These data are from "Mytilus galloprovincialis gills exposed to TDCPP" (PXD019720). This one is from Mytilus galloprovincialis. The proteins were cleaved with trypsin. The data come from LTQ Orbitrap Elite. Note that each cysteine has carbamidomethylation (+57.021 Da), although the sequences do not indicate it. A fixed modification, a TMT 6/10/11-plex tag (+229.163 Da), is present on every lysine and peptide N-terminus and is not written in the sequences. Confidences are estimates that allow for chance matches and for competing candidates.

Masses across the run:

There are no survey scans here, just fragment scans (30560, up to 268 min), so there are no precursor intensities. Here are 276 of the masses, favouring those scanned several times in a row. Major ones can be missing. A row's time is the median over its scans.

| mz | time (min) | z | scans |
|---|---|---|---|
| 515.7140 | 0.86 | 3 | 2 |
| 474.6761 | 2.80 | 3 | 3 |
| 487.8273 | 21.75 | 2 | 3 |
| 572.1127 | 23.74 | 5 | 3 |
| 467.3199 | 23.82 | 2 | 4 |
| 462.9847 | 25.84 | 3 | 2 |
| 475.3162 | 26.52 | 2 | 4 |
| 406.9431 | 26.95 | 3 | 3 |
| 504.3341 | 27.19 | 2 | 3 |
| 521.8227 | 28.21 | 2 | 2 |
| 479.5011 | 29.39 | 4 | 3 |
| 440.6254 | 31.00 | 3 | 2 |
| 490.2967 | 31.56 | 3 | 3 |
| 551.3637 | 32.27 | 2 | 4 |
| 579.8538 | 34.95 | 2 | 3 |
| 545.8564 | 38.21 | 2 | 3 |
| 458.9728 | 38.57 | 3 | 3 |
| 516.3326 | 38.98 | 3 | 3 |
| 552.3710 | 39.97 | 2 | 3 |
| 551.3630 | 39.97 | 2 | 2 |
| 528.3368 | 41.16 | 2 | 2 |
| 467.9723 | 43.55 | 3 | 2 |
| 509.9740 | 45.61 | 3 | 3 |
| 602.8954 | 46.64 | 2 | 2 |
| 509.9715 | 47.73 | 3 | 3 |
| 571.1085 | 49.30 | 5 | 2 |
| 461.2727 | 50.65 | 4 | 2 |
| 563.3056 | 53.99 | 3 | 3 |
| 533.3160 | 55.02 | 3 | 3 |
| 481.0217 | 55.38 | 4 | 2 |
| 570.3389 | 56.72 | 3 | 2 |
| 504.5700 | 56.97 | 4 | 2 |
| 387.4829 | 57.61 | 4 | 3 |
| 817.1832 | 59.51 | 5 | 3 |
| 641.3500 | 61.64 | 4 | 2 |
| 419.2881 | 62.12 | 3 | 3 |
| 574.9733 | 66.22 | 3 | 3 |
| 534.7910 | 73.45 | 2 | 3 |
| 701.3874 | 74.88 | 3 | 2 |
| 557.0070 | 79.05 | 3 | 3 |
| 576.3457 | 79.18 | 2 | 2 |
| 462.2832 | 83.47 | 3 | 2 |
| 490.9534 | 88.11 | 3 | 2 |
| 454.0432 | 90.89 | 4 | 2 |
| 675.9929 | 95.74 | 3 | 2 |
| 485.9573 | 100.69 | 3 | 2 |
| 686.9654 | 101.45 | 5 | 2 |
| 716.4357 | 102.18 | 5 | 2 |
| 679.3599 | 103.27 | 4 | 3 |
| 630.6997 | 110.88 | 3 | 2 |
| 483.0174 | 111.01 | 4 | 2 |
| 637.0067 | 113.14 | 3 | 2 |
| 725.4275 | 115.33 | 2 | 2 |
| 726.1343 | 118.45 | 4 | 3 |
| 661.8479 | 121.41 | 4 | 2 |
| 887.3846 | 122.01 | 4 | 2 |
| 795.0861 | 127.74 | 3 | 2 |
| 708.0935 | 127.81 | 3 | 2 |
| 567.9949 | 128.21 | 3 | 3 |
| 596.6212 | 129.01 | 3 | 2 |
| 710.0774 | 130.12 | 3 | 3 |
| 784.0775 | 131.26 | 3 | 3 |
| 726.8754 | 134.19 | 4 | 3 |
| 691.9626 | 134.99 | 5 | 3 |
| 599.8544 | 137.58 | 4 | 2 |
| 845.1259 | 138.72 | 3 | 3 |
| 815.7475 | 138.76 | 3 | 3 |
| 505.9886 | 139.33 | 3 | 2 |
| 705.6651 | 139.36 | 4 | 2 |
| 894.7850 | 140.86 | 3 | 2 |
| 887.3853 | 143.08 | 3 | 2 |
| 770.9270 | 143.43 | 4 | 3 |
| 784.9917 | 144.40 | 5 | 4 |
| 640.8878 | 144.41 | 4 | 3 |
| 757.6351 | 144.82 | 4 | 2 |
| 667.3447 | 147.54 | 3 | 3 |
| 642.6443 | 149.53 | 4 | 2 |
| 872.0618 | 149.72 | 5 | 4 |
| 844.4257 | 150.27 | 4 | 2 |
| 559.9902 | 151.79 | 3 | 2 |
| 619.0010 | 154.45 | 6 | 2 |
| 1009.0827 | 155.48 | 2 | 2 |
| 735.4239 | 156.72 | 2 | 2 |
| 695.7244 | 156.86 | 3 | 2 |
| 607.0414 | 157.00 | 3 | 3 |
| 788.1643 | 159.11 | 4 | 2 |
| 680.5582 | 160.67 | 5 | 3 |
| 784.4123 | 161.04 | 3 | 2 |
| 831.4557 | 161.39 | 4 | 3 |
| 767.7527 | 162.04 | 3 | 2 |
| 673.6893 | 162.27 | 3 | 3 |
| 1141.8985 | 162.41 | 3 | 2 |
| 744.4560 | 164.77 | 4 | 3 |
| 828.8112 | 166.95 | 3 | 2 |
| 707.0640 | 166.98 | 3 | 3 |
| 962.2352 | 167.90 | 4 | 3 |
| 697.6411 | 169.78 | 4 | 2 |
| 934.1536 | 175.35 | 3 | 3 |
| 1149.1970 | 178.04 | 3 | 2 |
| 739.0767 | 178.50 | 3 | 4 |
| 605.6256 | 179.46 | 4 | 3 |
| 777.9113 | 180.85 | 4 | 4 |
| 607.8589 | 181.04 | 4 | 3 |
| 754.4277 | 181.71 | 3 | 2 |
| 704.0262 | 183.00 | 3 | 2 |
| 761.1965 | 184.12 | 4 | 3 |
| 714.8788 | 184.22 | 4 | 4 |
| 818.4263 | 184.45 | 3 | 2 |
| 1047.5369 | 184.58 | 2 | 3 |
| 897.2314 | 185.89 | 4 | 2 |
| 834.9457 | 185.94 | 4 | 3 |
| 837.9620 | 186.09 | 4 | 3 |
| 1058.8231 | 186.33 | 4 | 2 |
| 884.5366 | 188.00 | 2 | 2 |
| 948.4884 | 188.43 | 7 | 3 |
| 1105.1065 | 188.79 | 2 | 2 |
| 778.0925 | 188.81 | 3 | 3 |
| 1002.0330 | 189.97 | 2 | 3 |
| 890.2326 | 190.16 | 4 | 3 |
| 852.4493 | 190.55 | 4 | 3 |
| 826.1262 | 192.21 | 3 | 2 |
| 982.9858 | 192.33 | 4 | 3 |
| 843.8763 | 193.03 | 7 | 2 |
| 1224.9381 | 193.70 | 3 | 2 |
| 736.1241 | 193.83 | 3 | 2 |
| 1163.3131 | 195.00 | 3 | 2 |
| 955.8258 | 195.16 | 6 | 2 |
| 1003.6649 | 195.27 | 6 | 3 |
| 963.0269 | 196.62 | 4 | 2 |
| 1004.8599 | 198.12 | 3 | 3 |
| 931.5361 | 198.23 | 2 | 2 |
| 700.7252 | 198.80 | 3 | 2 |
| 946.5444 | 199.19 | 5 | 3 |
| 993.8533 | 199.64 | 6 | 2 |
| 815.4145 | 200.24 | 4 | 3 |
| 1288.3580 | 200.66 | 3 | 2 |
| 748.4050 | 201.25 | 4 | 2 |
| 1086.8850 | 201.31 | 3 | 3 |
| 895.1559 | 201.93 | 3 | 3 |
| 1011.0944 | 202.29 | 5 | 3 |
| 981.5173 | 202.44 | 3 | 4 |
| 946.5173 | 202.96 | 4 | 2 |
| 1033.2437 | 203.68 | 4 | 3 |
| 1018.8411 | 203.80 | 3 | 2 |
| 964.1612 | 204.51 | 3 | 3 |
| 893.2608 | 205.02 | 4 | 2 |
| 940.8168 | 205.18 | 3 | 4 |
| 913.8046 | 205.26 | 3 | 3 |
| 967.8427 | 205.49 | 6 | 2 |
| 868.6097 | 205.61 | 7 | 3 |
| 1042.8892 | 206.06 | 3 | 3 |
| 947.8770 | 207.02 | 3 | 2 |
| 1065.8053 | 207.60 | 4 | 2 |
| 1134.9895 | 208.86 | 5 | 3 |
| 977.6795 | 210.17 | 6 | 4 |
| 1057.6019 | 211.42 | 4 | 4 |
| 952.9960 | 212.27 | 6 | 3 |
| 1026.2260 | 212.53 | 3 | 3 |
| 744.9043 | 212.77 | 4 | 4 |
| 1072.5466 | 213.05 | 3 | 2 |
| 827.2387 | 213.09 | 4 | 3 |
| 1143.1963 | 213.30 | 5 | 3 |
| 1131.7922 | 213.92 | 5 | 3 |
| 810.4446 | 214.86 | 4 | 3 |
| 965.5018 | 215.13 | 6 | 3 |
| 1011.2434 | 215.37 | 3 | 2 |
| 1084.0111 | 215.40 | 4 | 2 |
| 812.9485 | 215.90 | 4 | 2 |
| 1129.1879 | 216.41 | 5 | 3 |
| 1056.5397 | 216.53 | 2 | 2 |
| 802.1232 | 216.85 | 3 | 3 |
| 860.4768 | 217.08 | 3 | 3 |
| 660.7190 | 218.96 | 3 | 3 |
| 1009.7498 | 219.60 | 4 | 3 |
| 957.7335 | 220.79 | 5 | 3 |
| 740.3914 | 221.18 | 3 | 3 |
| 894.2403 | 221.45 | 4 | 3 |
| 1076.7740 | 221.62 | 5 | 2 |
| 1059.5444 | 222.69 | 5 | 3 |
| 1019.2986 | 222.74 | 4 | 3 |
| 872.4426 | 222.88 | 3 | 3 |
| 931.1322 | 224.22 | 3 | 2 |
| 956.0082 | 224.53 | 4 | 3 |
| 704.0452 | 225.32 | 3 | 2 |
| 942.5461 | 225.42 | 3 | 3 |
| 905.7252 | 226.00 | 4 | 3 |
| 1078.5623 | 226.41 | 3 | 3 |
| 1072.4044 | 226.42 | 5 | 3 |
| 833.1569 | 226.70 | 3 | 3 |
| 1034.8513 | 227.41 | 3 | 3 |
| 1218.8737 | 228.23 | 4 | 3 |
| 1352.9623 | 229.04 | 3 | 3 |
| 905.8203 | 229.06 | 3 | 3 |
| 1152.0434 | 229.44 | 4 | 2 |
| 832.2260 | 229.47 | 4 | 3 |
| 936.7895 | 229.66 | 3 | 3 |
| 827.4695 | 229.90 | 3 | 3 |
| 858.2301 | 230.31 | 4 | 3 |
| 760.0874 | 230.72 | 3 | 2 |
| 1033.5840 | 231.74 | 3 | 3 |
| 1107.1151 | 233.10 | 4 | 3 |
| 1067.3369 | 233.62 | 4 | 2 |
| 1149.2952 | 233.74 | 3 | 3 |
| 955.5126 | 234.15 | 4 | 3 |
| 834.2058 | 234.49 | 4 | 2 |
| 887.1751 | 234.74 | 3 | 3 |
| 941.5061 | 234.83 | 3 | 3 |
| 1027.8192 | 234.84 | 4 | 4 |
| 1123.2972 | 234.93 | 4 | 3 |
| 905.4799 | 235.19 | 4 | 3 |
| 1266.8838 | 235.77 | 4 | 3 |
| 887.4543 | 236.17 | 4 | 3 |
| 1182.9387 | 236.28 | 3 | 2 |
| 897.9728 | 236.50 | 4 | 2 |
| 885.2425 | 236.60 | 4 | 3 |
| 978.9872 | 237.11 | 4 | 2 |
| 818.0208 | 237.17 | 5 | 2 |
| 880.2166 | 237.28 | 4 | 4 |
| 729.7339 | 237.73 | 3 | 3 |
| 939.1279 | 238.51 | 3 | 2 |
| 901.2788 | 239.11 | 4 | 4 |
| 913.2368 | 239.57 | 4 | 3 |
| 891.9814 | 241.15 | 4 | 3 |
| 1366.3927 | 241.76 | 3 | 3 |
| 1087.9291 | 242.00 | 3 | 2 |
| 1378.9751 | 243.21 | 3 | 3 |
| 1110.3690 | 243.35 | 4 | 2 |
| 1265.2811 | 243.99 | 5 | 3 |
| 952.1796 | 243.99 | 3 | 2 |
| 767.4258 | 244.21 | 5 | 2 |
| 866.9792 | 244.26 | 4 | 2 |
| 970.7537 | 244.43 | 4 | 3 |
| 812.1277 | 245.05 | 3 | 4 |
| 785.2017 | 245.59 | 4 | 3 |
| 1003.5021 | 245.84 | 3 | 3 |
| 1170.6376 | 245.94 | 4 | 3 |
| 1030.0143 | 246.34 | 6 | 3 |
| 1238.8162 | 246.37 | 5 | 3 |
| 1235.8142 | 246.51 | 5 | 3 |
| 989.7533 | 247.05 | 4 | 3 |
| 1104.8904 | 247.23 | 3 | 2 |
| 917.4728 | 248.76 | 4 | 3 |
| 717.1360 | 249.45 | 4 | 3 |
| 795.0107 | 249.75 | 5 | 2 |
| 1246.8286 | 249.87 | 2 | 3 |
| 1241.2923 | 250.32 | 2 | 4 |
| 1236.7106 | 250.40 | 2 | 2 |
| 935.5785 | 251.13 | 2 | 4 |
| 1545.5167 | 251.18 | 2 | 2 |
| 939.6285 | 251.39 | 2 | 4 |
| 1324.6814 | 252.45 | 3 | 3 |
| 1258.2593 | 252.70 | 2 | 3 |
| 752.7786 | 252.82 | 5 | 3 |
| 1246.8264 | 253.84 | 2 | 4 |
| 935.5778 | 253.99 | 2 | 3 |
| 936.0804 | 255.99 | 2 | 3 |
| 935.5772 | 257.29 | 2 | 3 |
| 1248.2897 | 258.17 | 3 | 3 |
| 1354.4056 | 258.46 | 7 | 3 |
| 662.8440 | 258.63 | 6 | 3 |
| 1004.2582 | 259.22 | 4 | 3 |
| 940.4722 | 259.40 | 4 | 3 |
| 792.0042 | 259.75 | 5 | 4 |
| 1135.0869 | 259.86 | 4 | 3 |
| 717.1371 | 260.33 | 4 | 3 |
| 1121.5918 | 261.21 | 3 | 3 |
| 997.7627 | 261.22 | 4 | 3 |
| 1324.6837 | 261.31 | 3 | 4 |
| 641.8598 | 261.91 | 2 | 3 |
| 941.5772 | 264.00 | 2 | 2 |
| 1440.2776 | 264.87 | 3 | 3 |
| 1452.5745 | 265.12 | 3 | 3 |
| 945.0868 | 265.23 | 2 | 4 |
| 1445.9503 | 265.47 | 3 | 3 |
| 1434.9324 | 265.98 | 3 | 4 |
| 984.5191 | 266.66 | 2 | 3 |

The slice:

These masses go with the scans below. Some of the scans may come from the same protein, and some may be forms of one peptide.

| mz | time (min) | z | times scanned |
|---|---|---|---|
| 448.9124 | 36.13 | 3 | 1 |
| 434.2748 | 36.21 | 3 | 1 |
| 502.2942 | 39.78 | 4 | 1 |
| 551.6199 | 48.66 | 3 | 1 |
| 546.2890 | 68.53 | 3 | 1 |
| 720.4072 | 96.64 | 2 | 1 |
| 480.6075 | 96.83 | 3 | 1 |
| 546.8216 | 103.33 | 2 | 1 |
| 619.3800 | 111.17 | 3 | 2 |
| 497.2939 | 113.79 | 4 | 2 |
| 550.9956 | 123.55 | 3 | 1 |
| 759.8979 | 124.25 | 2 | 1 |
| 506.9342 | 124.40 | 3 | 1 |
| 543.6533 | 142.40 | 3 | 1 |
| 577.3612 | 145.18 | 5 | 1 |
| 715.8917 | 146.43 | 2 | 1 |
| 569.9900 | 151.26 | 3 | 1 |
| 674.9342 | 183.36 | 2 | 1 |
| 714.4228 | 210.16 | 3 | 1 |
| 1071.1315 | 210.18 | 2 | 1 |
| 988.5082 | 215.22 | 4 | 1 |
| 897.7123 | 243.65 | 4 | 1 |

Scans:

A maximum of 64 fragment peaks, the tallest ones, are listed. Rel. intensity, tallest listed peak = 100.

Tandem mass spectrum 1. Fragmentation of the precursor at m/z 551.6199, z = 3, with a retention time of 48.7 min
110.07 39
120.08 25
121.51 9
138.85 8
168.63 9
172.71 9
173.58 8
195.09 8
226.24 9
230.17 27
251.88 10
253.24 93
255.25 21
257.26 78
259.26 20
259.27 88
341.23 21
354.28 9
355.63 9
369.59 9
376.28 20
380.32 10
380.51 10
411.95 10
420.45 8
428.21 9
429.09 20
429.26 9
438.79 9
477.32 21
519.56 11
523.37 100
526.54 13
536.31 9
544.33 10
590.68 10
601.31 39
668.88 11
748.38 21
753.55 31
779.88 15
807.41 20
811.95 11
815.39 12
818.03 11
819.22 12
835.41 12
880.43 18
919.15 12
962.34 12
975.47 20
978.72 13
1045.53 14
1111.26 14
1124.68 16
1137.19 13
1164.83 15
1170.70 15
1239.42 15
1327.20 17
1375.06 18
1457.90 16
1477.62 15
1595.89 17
Peptide: AQGDFSM(ox)GHTK, probable, 90%
Protein: Heterogeneous nuclear ribonucleoprotein R (MGAL_10B033442, A0A8B6EPK5)
Explained peaks:
  110.07 immonium H
  601.31 b4
  230.17 intact tag
  120.08 immonium F
  477.32 y2
  748.38 b5
  807.41 a6
  376.28 y1
  975.47 b8-CH4SO
  835.41 b6
  429.26 b2

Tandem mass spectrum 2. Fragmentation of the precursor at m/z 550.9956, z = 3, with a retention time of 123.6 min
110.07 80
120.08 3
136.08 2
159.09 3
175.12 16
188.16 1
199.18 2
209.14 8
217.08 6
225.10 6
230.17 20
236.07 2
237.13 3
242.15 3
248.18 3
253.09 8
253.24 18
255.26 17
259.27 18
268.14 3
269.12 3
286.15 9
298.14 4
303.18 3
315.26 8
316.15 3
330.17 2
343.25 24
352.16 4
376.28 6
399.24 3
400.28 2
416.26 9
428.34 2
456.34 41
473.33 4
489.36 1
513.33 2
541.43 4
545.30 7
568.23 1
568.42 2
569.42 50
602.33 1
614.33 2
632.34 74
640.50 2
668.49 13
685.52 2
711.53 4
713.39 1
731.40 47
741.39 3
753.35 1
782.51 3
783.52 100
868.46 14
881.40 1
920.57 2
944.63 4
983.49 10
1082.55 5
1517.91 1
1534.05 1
Peptide: LLLVDHVSEIQR, secure, 99%
Protein: Uncharacterized protein (MGAL_10B076897, A0A8B6DI09)
Explained peaks:
  783.52 b5
  110.07 immonium H
  632.34 y5
  569.42 b3
  731.40 y6
  456.34 b2
  343.25 b1
  230.17 intact tag
  175.12 y1
  868.46 y7
  668.49 b4
  983.49 y8
  416.26 y3
  286.15 y2-NH3
  315.26 a1
  253.09 internal DH
  209.14 internal HV-CO
  545.30 y4
  225.10 internal DH-CO
  217.08 internal SE
  1082.55 y9
  352.16 internal VDH
  298.14 internal VSE-H2O
  541.43 a3
  303.18 y2
  242.15 internal IQ
  399.24 y3-NH3
  316.15 internal VSE
  237.13 internal HV
  428.34 a2
  330.17 internal SEI
  920.57 b6
  640.50 a4
  614.33 y5-H2O
  713.39 y6-H2O

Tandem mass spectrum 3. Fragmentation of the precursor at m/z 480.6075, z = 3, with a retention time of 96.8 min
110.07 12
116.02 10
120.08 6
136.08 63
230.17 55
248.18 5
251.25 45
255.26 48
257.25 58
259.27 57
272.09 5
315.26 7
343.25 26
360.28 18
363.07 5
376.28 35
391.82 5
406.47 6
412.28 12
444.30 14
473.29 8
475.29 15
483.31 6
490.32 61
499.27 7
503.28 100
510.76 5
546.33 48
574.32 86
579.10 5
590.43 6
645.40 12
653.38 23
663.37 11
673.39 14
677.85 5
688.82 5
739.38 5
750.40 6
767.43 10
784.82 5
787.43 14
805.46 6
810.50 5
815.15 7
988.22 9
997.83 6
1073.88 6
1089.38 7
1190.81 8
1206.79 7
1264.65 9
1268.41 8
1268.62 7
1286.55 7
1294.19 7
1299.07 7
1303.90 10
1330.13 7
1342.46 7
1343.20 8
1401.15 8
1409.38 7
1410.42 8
Peptide: LCAVNYNK, secure, 99%
Protein: Phenylalanyl-tRNA synthetase beta chain (MGAL_10B012203, A0A8B6DZJ3)
Explained peaks:
  503.28 b2
  574.32 b3
  136.08 immonium Y
  490.32 y2
  230.17 intact tag
  546.33 a3
  376.28 y1
  343.25 b1
  653.38 y3
  475.29 a2
  787.43 b5
  673.39 b4
  645.40 a4
  767.43 y4
  473.29 y2-NH3
  315.26 a1
  750.40 y4-NH3

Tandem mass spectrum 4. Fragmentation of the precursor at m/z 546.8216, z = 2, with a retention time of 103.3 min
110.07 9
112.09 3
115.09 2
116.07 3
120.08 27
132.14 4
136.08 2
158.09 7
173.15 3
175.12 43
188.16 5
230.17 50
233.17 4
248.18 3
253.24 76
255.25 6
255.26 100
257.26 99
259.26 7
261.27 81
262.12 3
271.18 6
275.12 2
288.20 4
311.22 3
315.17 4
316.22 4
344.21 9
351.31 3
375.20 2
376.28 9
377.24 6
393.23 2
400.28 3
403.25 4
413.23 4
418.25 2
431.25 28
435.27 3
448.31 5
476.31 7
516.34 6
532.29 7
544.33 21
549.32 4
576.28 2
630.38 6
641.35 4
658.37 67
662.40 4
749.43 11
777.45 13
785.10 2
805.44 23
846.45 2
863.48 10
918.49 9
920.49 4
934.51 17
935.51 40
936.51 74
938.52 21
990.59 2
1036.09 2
Peptide: NSINFLR, secure, 99%
Protein: Chitinase (MGAL_10B011219, A0A8B6E560)
Explained peaks:
  658.37 b4
  230.17 intact tag
  175.12 y1
  431.25 b2
  120.08 immonium F
  805.44 b5
  544.33 b3
  777.45 a5
  749.43 y6
  344.21 b1
  158.09 y1-NH3
  532.29 y4-NH3
  630.38 a4
  516.34 a3
  271.18 y2-NH3
  662.40 y5
  549.32 y4
  403.25 a2
  315.17 internal SIN
  288.20 y2
  316.22 a1
  641.35 b4-NH3
  413.23 b2-H2O
  112.09 immonium R-NH3
  435.27 y3
  418.25 y3-NH3
  375.20 internal INF

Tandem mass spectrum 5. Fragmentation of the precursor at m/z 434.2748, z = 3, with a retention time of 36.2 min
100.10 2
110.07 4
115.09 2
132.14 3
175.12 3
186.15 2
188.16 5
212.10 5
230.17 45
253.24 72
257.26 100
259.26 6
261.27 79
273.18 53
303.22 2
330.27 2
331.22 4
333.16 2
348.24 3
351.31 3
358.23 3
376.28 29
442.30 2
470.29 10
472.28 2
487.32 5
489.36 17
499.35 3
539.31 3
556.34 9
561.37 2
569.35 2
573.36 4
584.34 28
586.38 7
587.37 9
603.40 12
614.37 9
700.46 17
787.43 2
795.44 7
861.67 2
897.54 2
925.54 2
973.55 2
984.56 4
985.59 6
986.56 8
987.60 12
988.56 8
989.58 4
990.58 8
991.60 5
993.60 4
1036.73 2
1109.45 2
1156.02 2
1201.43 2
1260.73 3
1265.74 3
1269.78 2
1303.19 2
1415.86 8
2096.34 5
Peptide: TRNPNLK, secure, 99%
Protein: Chitinase (MGAL_10B011219, A0A8B6E560)
Explained peaks:
  230.17 intact tag
  376.28 y1
  584.34 b3-NH3
  700.46 y4
  489.36 y2
  603.40 y3
  470.29 b2-NH3
  795.44 b5-NH3
  586.38 y3-NH3
  487.32 b2
  331.22 b1
  897.54 a6
  303.22 a1
  925.54 b6

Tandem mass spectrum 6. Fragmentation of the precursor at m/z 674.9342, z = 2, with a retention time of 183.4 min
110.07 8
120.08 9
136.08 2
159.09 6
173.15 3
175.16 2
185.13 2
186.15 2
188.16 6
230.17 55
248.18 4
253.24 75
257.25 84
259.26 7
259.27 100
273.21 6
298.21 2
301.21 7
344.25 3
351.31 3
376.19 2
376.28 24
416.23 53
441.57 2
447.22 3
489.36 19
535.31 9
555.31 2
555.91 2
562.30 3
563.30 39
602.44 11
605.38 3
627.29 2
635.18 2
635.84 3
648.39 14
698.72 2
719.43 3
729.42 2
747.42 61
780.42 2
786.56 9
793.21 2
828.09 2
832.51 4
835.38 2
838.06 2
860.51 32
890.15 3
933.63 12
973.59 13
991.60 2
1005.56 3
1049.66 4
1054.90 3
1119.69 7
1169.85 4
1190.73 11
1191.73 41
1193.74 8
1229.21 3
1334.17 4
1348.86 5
Peptide: ADFIALLK, secure, 99%
Protein: Transcription elongation regulator 1 (MGAL_10B061028, A0A8B6FQY8)
Explained peaks:
  747.42 b5
  230.17 intact tag
  416.23 b2
  563.30 b3
  860.51 b6
  376.28 y1
  489.36 y2
  973.59 b7
  933.63 y6
  602.44 y3
  535.31 a3
  120.08 immonium F
  786.56 y5
  301.21 b1
  273.21 a1
  1348.86 p
  832.51 a6
  447.22 internal DFIA
  719.43 a5
  729.42 b5-H2O
  298.21 internal IAL
  376.19 internal DFI

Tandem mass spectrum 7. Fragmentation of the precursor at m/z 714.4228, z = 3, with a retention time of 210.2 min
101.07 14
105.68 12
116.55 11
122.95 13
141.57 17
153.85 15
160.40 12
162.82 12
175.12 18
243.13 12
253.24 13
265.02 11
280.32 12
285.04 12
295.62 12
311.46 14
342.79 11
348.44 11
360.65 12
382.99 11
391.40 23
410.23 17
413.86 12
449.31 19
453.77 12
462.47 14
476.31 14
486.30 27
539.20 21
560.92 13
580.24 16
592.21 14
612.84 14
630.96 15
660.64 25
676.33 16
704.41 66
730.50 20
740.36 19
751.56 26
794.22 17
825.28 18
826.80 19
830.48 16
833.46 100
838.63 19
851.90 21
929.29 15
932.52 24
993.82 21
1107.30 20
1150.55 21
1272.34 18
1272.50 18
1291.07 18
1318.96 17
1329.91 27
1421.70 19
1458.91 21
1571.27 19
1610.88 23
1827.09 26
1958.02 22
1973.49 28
Peptide: VFIDEVQQQILLPTIR, probable, 90%
Protein: Eukaryotic translation initiation factor 3 subunit L (MGAL_10B042192, A0A8B6FQN1)
Explained peaks:
  833.46 b5
  704.41 b4
  486.30 y4
  932.52 b6
  175.12 y1
  101.07 immonium Q
  476.31 b2

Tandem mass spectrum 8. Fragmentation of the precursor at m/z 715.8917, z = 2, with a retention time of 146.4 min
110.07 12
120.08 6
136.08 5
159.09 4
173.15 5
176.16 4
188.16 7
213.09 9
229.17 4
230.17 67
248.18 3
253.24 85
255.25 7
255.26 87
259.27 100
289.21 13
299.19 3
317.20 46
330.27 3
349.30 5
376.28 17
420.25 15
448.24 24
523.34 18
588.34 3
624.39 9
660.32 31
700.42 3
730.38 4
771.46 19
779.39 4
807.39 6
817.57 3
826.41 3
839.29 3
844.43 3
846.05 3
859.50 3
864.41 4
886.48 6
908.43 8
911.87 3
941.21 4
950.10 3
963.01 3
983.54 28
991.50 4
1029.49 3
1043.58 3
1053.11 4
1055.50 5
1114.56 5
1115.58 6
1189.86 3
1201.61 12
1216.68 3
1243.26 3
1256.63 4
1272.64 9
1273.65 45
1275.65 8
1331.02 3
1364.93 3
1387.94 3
Peptide: SMPDFTFK, secure, 99%
Protein: Uncharacterized protein (MGAL_10B076897, A0A8B6DI09)
Explained peaks:
  230.17 intact tag
  317.20 b1
  660.32 b4
  983.54 y6
  448.24 b2
  771.46 y4
  523.34 y2
  376.28 y1
  420.25 a2
  289.21 a1
  624.39 y3
  908.43 b6
  886.48 y5
  807.39 b5
  120.08 immonium F
  1114.56 y7
  1055.50 b7
  779.39 a5

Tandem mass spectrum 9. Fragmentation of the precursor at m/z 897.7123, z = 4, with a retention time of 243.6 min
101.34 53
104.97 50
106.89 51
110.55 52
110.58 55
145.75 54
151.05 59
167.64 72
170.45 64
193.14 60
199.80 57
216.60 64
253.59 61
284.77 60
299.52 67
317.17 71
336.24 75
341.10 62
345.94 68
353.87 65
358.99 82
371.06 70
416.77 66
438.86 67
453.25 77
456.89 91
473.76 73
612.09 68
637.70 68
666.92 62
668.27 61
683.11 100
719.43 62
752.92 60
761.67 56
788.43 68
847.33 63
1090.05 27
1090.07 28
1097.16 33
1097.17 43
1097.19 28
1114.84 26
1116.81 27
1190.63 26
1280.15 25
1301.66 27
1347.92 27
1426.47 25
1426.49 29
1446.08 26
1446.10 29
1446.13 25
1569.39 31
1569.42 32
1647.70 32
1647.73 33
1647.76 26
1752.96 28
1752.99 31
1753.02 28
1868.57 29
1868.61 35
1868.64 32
Peptide: no reliable match

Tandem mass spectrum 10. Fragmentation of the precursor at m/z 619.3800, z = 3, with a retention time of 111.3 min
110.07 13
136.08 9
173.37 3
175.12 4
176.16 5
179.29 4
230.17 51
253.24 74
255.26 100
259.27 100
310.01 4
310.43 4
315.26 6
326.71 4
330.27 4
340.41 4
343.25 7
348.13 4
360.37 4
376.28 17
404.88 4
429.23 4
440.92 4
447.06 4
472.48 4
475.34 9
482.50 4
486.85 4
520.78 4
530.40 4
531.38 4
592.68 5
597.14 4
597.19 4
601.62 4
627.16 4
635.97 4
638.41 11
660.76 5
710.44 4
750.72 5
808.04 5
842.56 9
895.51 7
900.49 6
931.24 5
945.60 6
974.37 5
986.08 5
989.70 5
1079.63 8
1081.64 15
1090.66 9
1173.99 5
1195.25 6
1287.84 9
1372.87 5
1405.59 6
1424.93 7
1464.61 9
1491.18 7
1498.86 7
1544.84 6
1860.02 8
Peptide: KQVFEQYVK, probable, 90%
Protein: Transcription elongation regulator 1 (MGAL_10B061028, A0A8B6FQY8)
Explained peaks:
  230.17 intact tag
  376.28 y1
  638.41 y3
  1090.66 b5
  136.08 immonium Y
  475.34 y2
  895.51 y5

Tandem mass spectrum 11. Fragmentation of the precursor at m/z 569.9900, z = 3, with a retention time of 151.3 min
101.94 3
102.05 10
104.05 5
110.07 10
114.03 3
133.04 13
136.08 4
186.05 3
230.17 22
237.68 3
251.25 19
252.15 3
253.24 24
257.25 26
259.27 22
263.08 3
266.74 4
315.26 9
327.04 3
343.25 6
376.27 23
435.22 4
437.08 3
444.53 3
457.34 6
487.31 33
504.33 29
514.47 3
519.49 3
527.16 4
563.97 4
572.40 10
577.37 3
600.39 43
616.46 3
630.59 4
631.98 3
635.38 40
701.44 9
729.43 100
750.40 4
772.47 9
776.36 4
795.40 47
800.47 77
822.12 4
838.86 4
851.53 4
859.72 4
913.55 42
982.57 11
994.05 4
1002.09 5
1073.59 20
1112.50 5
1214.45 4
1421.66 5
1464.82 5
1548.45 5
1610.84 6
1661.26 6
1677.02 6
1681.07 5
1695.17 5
Peptide: ISGLEALCMQK, secure, 99%
Protein: BTB/POZ domain-containing protein 3/6 (MGAL_10B055409, A0A8B6BUM8)
Explained peaks:
  729.43 b5
  800.47 b6
  795.40 y4
  600.39 b4
  913.55 b7
  635.38 y3
  487.31 b3
  504.33 y2
  376.27 y1
  230.17 intact tag
  1073.59 b8
  133.04 immonium C(cam)
  102.05 immonium E
  572.40 a4
  701.44 a5
  772.47 a6
  315.26 a1
  343.25 b1
  104.05 immonium M

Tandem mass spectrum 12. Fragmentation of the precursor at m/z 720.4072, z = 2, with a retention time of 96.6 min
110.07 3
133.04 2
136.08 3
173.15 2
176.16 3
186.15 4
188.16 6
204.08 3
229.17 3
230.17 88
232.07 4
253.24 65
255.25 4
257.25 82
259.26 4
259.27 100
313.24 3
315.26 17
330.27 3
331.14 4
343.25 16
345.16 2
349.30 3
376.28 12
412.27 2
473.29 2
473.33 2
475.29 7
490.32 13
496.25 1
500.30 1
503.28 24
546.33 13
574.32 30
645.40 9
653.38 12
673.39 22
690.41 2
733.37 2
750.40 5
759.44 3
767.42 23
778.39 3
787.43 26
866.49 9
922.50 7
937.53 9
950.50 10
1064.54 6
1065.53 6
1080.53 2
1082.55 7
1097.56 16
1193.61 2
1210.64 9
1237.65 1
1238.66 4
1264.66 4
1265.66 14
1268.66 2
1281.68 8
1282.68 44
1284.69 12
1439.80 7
The same neutral mass as scan 3, at another charge and at about the same time. Recurring here: that scan's b2, b3, b4, b5, y1, y2, y3 and y4.
Peptide: LCAVNYNK, secure, 99%
Protein: Phenylalanyl-tRNA synthetase beta chain (MGAL_10B012203, A0A8B6DZJ3)
Explained peaks:
  230.17 intact tag
  574.32 b3
  787.43 b5
  503.28 b2
  767.42 y4
  673.39 b4
  315.26 a1
  343.25 b1
  1097.56 y7
  546.33 a3
  490.32 y2
  376.28 y1
  653.38 y3
  950.50 b6
  866.49 y5
  645.40 a4
  937.53 y6
  1439.80 p
  922.50 a6
  475.29 a2
  1064.54 b7
  750.40 y4-NH3
  331.14 internal CAV
  759.44 a5
  136.08 immonium Y
  1080.53 y7-NH3
  133.04 immonium C(cam)
  473.29 y2-NH3

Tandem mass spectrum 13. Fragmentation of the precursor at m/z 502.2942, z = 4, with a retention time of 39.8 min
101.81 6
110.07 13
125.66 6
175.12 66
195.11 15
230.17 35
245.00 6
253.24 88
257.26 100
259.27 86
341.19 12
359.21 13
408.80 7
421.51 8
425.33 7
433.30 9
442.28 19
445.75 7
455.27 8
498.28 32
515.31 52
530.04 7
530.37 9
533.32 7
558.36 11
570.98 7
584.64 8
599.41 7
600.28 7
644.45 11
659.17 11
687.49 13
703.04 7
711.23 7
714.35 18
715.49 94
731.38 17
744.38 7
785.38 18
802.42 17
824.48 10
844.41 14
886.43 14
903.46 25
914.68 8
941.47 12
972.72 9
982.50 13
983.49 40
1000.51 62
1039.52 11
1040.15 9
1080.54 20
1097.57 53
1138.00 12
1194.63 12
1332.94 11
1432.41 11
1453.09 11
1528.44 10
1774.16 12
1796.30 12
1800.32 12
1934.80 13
Peptide: KGAPPPPTASEPSRR, secure, 99%
Protein: Transcription elongation regulator 1 (MGAL_10B061028, A0A8B6FQY8)
Explained peaks:
  715.49 b3
  175.12 y1
  1000.51 y9
  1097.57 y10
  515.31 y4
  983.49 y9-NH3
  230.17 intact tag
  498.28 y4-NH3
  903.46 y8
  1080.54 y10-NH3
  785.38 y7-NH3
  714.35 y6-NH3
  802.42 y7
  731.38 y6
  195.11 internal PP
  886.43 y8-NH3
  982.50 y9-H2O
  687.49 a3
  341.19 internal PSR
  1194.63 y11
  644.45 b2

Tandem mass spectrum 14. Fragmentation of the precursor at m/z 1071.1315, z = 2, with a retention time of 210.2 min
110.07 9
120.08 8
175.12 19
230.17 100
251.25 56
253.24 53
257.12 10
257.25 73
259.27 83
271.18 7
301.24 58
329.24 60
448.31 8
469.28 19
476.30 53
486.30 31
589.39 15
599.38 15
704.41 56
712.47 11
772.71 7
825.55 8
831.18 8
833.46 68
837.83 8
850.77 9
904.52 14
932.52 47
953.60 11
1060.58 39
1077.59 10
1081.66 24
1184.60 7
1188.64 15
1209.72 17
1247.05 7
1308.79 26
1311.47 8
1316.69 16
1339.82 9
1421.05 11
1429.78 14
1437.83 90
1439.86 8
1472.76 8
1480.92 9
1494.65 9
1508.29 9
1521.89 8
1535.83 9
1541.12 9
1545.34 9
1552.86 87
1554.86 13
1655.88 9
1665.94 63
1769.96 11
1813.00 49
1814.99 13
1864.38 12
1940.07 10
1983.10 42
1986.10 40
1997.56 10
The same neutral mass as scan 7, in a different charge state and at about the same time. The peaks in common include that scan's b2, b4, b5, b6, y1 and y4.
Peptide: VFIDEVQQQILLPTIR, secure, 99%
Protein: Eukaryotic translation initiation factor 3 subunit L (MGAL_10B042192, A0A8B6FQN1)
Explained peaks:
  230.17 intact tag
  1437.83 y12
  1552.86 y13
  833.46 b5
  1665.94 y14
  329.24 b1
  301.24 a1
  704.41 b4
  476.30 b2
  1813.00 y15
  932.52 b6
  1060.58 b7
  486.30 y4
  1308.79 y11
  1081.66 y9
  175.12 y1
  469.28 y4-NH3
  1209.72 y10
  1316.69 b9
  599.38 y5
  1188.64 b8
  589.39 b3
  904.52 a6
  1429.78 b10
  712.47 y6
  953.60 y8
  257.12 internal QQ
  1535.83 y13-NH3
  120.08 immonium F
  825.55 y7
  448.31 a2
  271.18 y2-NH3

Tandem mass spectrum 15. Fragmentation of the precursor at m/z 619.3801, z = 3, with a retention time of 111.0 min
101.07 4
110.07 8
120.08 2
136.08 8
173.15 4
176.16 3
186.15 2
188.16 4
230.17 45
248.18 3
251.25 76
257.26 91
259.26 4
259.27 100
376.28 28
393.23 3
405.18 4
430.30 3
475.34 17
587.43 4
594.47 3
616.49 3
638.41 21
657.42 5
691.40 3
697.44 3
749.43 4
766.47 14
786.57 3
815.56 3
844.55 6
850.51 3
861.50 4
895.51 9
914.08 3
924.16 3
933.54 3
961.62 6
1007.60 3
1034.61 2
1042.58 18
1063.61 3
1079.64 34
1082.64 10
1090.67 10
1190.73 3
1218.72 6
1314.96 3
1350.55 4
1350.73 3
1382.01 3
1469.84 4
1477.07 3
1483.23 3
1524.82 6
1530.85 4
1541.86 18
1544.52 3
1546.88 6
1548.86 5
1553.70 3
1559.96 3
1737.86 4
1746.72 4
Same precursor as scan 10 and at about the same time. Recurring here: that scan's b5, y1, y2, y3 and y5.
Peptide: KQVFEQYVK, secure, 99%
Protein: Transcription elongation regulator 1 (MGAL_10B061028, A0A8B6FQY8)
Explained peaks:
  230.17 intact tag
  376.28 y1
  638.41 y3
  1042.58 y6
  475.34 y2
  766.47 y4
  1090.67 b5
  895.51 y5
  136.08 immonium Y
  1218.72 b6
  961.62 b4
  749.43 y4-NH3
  101.07 immonium Q
  405.18 internal FEQ
  587.43 b1
  691.40 b7²⁺
  786.57 a3
  1190.73 a6
  120.08 immonium F

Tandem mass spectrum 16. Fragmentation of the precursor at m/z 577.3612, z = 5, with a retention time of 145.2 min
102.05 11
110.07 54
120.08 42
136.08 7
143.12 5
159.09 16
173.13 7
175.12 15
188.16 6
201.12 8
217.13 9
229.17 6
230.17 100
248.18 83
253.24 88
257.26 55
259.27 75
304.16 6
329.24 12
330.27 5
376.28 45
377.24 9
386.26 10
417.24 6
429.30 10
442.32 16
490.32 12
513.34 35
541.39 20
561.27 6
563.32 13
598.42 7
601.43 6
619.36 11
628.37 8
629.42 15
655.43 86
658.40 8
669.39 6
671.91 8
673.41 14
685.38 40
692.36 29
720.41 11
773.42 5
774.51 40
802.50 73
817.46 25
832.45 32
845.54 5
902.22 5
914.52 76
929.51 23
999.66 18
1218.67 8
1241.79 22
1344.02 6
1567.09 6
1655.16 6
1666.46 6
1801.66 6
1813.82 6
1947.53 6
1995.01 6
Peptide: LGKLEIEVSLAKPPTENK, secure, 99%
Protein: Heterogeneous nuclear ribonucleoprotein R (MGAL_10B033442, A0A8B6EPK5)
Explained peaks:
  230.17 intact tag
  914.52 y6
  376.28 y1
  817.46 y5
  1241.79 b7
  999.66 b5
  490.32 y2
  102.05 immonium E
  619.36 y3
  720.41 y4
  671.91 y8²⁺

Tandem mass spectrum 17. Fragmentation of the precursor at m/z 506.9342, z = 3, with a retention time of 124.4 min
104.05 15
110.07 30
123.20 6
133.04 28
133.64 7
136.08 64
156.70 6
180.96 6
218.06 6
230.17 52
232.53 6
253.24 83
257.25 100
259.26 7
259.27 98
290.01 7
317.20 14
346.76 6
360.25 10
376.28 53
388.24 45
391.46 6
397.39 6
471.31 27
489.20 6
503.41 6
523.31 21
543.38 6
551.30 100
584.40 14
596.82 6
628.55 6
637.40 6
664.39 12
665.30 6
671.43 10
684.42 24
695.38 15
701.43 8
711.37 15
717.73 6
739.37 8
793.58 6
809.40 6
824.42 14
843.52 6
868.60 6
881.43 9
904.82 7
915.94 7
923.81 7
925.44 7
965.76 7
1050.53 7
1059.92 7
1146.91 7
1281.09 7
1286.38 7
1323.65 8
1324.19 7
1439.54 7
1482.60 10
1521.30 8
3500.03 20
Peptide: SAYLCGMMK, secure, 99%
Protein: Heterogeneous nuclear ribonucleoprotein R (MGAL_10B033442, A0A8B6EPK5)
Explained peaks:
  551.30 b3
  136.08 immonium Y
  376.28 y1
  230.17 intact tag
  388.24 b2
  133.04 immonium C(cam)
  523.31 a3
  104.05 immonium M
  695.38 y4
  317.20 b1
  824.42 b5
  664.39 b4
  360.25 a2
  881.43 b6

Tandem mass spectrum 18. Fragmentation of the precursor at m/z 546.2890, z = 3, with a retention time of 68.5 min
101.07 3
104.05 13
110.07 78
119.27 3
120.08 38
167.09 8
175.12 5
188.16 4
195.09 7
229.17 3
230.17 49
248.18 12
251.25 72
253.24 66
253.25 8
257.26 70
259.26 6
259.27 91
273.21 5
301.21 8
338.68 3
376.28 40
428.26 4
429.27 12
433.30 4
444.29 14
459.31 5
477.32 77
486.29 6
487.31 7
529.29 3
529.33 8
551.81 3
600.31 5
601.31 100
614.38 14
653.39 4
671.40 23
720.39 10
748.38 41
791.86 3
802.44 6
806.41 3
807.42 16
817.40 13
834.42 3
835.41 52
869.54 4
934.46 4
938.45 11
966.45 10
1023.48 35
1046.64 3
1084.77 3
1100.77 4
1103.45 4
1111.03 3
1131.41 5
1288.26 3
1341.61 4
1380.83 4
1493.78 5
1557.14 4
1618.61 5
Against scan 1, the neutral mass is about 15.99 Da lighter. The peaks in common include scan 1's b2, b4, b5, b6, y1 and y2.
Peptide: AQGDFSMGHTK, secure, 99%
Protein: Heterogeneous nuclear ribonucleoprotein R (MGAL_10B033442, A0A8B6EPK5)
Explained peaks:
  601.31 b4
  110.07 immonium H
  477.32 y2
  835.41 b6
  230.17 intact tag
  748.38 b5
  376.28 y1
  120.08 immonium F
  1023.48 b8
  671.40 y4
  807.42 a6
  614.38 y3
  104.05 immonium M
  817.40 b6-H2O
  429.27 b2
  938.45 a7
  720.39 a5
  966.45 b7
  301.21 b1
  167.09 internal GH-CO
  195.09 internal GH
  802.44 y5
  486.29 b3
  273.21 a1
  459.31 y2-H2O
  653.39 y4-H2O
  101.07 immonium Q

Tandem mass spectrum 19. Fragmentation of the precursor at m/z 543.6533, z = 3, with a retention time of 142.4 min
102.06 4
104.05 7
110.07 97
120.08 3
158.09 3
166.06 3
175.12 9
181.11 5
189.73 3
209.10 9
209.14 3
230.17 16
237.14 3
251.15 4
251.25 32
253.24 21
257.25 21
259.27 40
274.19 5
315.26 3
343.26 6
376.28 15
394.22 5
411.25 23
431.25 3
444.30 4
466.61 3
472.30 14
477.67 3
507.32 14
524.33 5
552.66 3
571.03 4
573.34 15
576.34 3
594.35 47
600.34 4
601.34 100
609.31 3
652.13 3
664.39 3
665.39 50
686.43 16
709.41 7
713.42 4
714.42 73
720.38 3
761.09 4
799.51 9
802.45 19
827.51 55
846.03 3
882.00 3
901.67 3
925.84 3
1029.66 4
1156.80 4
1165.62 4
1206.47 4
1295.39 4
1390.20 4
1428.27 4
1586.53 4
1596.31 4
Peptide: LEEILHASMK, secure, 99%
Protein: a variant or close relative of Steroid 21-hydroxylase (MGAL_10B020497, A0A8B6CKP9)
Explained peaks:
  601.34 b3
  110.07 immonium H
  714.42 b4
  827.51 b5
  665.39 y4
  594.35 y3
  802.45 y5
  230.17 intact tag
  686.43 a4
  376.28 y1
  573.34 a3
  507.32 y2
  472.30 b2
  799.51 a5
  209.10 internal HA
  104.05 immonium M
  343.26 b1
  181.11 internal HA-CO
  102.06 immonium E
  251.15 internal LH
  444.30 a2
  315.26 a1

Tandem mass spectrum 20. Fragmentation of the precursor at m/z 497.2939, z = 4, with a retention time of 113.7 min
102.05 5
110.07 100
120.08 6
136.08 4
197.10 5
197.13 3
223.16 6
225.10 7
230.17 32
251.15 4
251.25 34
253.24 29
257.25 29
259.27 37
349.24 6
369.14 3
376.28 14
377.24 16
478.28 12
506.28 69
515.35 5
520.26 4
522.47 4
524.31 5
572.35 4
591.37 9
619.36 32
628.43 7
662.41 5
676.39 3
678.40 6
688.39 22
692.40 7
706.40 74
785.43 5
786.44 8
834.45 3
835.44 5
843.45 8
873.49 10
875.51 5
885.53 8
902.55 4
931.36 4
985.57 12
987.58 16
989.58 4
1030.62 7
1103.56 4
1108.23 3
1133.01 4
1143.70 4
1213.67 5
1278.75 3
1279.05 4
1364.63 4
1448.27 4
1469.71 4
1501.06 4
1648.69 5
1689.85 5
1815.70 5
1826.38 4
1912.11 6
Peptide: FEISHLQEQLRK, secure, 99%
Protein: Uncharacterized protein (MGAL_10B076897, A0A8B6DI09)
Explained peaks:
  110.07 immonium H
  706.40 b4
  506.28 b2
  230.17 intact tag
  619.36 b3
  688.39 b4-H2O
  377.24 b1
  376.28 y1
  478.28 a2
  591.37 a3
  885.53 y5-NH3
  843.45 b5
  1030.62 y6
  225.10 internal SH
  628.43 y3-NH3
  223.16 internal HL-CO
  678.40 a4
  349.24 a1
  120.08 immonium F
  102.05 immonium E
  515.35 y2-NH3
  197.10 internal SH-CO
  902.55 y5
  251.15 internal HL
  1143.70 y7
  572.35 y7²⁺

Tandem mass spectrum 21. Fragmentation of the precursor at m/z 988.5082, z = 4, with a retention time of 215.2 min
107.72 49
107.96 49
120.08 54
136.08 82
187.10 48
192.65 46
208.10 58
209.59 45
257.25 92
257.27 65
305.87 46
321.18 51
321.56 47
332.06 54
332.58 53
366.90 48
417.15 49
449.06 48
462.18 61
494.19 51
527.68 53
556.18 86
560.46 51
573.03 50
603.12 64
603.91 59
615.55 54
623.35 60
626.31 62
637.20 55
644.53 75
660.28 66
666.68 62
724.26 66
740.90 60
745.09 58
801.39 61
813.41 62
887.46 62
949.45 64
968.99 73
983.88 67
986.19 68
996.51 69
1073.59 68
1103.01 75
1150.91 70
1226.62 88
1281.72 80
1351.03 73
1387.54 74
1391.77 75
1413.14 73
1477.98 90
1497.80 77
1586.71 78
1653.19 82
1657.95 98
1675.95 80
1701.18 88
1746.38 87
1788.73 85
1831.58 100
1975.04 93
Peptide: unknown

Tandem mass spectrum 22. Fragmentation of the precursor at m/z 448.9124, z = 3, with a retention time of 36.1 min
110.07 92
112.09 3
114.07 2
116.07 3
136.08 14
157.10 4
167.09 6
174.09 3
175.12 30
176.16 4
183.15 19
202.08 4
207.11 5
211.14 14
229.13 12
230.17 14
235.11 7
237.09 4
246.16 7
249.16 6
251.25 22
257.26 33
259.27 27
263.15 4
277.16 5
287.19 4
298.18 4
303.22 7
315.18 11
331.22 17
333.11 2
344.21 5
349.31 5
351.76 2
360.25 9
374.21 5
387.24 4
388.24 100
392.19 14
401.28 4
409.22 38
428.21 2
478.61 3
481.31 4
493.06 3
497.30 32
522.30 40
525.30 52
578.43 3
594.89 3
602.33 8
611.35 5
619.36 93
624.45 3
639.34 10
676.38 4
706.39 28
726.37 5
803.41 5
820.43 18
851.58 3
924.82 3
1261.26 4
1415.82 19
Peptide: TGHNSPLYAR, secure, 99%
Protein: Chitinase (MGAL_10B015643, A0A8B6E0L1)
Explained peaks:
  388.24 b2
  619.36 y5
  110.07 immonium H
  525.30 b3
  522.30 y4
  409.22 y3
  497.30 a3
  175.12 y1
  706.39 y6
  183.15 internal PL-CO
  820.43 y7
  331.22 b1
  211.14 internal PL
  392.19 y3-NH3
  230.17 intact tag
  136.08 immonium Y
  229.13 y2-NH3
  639.34 b4
  360.25 a2
  602.33 y5-NH3
  303.22 a1
  246.16 y2
  235.11 internal YA
  249.16 internal LY-CO
  726.37 b5
  374.21 internal PLY
  611.35 a4
  207.11 internal YA-CO
  277.16 internal LY
  298.18 internal SPL
  202.08 internal NS
  263.15 b3²⁺
  112.09 immonium R-NH3
  174.09 internal NS-CO

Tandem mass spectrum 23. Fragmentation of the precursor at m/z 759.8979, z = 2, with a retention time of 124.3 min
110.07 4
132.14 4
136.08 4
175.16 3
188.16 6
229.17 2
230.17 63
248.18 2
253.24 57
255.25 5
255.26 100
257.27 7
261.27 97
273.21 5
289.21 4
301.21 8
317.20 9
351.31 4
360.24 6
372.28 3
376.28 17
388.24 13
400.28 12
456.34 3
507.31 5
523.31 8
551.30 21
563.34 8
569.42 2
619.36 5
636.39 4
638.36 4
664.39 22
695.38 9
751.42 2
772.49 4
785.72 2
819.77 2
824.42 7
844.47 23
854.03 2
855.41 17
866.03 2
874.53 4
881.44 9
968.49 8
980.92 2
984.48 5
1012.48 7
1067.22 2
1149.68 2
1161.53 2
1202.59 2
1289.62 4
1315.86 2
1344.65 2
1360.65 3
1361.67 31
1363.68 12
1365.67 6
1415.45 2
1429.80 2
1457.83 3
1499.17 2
Same neutral mass as scan 17, in a different charge state and at about the same time. The peaks in common include that scan's b1, b2, b3, b4, b5, b6, y1 and y4.
Peptide: SAYLCGMMK, secure, 99%
Protein: Heterogeneous nuclear ribonucleoprotein R (MGAL_10B033442, A0A8B6EPK5)
Explained peaks:
  230.17 intact tag
  664.39 b4
  551.30 b3
  855.41 y5
  376.28 y1
  388.24 b2
  317.20 b1
  695.38 y4
  881.44 b6
  523.31 a3
  968.49 y6
  1012.48 b7
  824.42 b5
  360.24 a2
  507.31 y2
  984.48 a7
  289.21 a1
  638.36 y3
  136.08 immonium Y
  636.39 a4
  1202.59 y8

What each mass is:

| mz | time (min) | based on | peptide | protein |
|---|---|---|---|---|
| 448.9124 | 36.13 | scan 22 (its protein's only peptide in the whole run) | TGHNSPLYAR | Chitinase (A0A8B6E0L1) (rests on one peptide) |
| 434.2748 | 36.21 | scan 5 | TRNPNLK | Chitinase (A0A8B6E560) |
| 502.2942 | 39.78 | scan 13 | KGAPPPPTASEPSRR | Transcription elongation regulator 1 (A0A8B6FQY8) |
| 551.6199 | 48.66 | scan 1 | AQGDFSM(ox)GHTK | Heterogeneous nuclear ribonucleoprotein R (A0A8B6EPK5) |
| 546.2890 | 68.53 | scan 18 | AQGDFSMGHTK | Heterogeneous nuclear ribonucleoprotein R (A0A8B6EPK5) |
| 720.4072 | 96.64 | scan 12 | LCAVNYNK | Phenylalanyl-tRNA synthetase beta chain (A0A8B6DZJ3) |
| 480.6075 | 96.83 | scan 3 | LCAVNYNK | Phenylalanyl-tRNA synthetase beta chain (A0A8B6DZJ3) |
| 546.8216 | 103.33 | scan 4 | NSINFLR | Chitinase (A0A8B6E560) |
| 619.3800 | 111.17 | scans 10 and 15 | KQVFEQYVK | Transcription elongation regulator 1 (A0A8B6FQY8) |
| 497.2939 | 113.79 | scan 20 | FEISHLQEQLRK | Uncharacterized protein (A0A8B6DI09) |
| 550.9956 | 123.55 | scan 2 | LLLVDHVSEIQR | Uncharacterized protein (A0A8B6DI09) |
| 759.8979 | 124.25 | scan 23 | SAYLCGMMK | Heterogeneous nuclear ribonucleoprotein R (A0A8B6EPK5) |
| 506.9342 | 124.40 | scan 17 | SAYLCGMMK | Heterogeneous nuclear ribonucleoprotein R (A0A8B6EPK5) |
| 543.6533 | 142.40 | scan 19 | LEEILHASMK | a variant or close relative of Steroid 21-hydroxylase (A0A8B6CKP9) |
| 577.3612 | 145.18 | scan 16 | LGKLEIEVSLAKPPTENK | Heterogeneous nuclear ribonucleoprotein R (A0A8B6EPK5) |
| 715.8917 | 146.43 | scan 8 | SMPDFTFK | Uncharacterized protein (A0A8B6DI09) |
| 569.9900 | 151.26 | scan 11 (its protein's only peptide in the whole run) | ISGLEALCMQK | BTB/POZ domain-containing protein 3/6 (A0A8B6BUM8) (rests on one peptide) |
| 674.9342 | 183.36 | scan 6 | ADFIALLK | Transcription elongation regulator 1 (A0A8B6FQY8) |
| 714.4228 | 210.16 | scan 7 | VFIDEVQQQILLPTIR | Eukaryotic translation initiation factor 3 subunit L (A0A8B6FQN1) |
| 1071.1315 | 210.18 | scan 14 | VFIDEVQQQILLPTIR | Eukaryotic translation initiation factor 3 subunit L (A0A8B6FQN1) |
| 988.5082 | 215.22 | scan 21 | no label | - |
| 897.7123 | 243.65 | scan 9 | no label | - |

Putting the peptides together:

- Scans 1, 16, 17, 18 and 23: 3 peptides of Heterogeneous nuclear ribonucleoprotein R (MGAL_10B033442, A0A8B6EPK5). These scans cover residues 89-97, 392-409 and 553-563 of its 605 residues.
- Scans 2, 8 and 20: 3 peptides of Uncharacterized protein (MGAL_10B076897, A0A8B6DI09). These scans cover residues 71-78, 408-419 and 474-485 of its 556 residues.
- Scans 4 and 5: 2 peptides of Chitinase (MGAL_10B011219, A0A8B6E560). These scans cover residues 348-354 and 385-391 of its 739 residues.
- Scans 6, 10, 13 and 15: 3 peptides of Transcription elongation regulator 1 (MGAL_10B061028, A0A8B6FQY8). These scans cover residues 586-594, 680-687 and 972-986 of its 988 residues.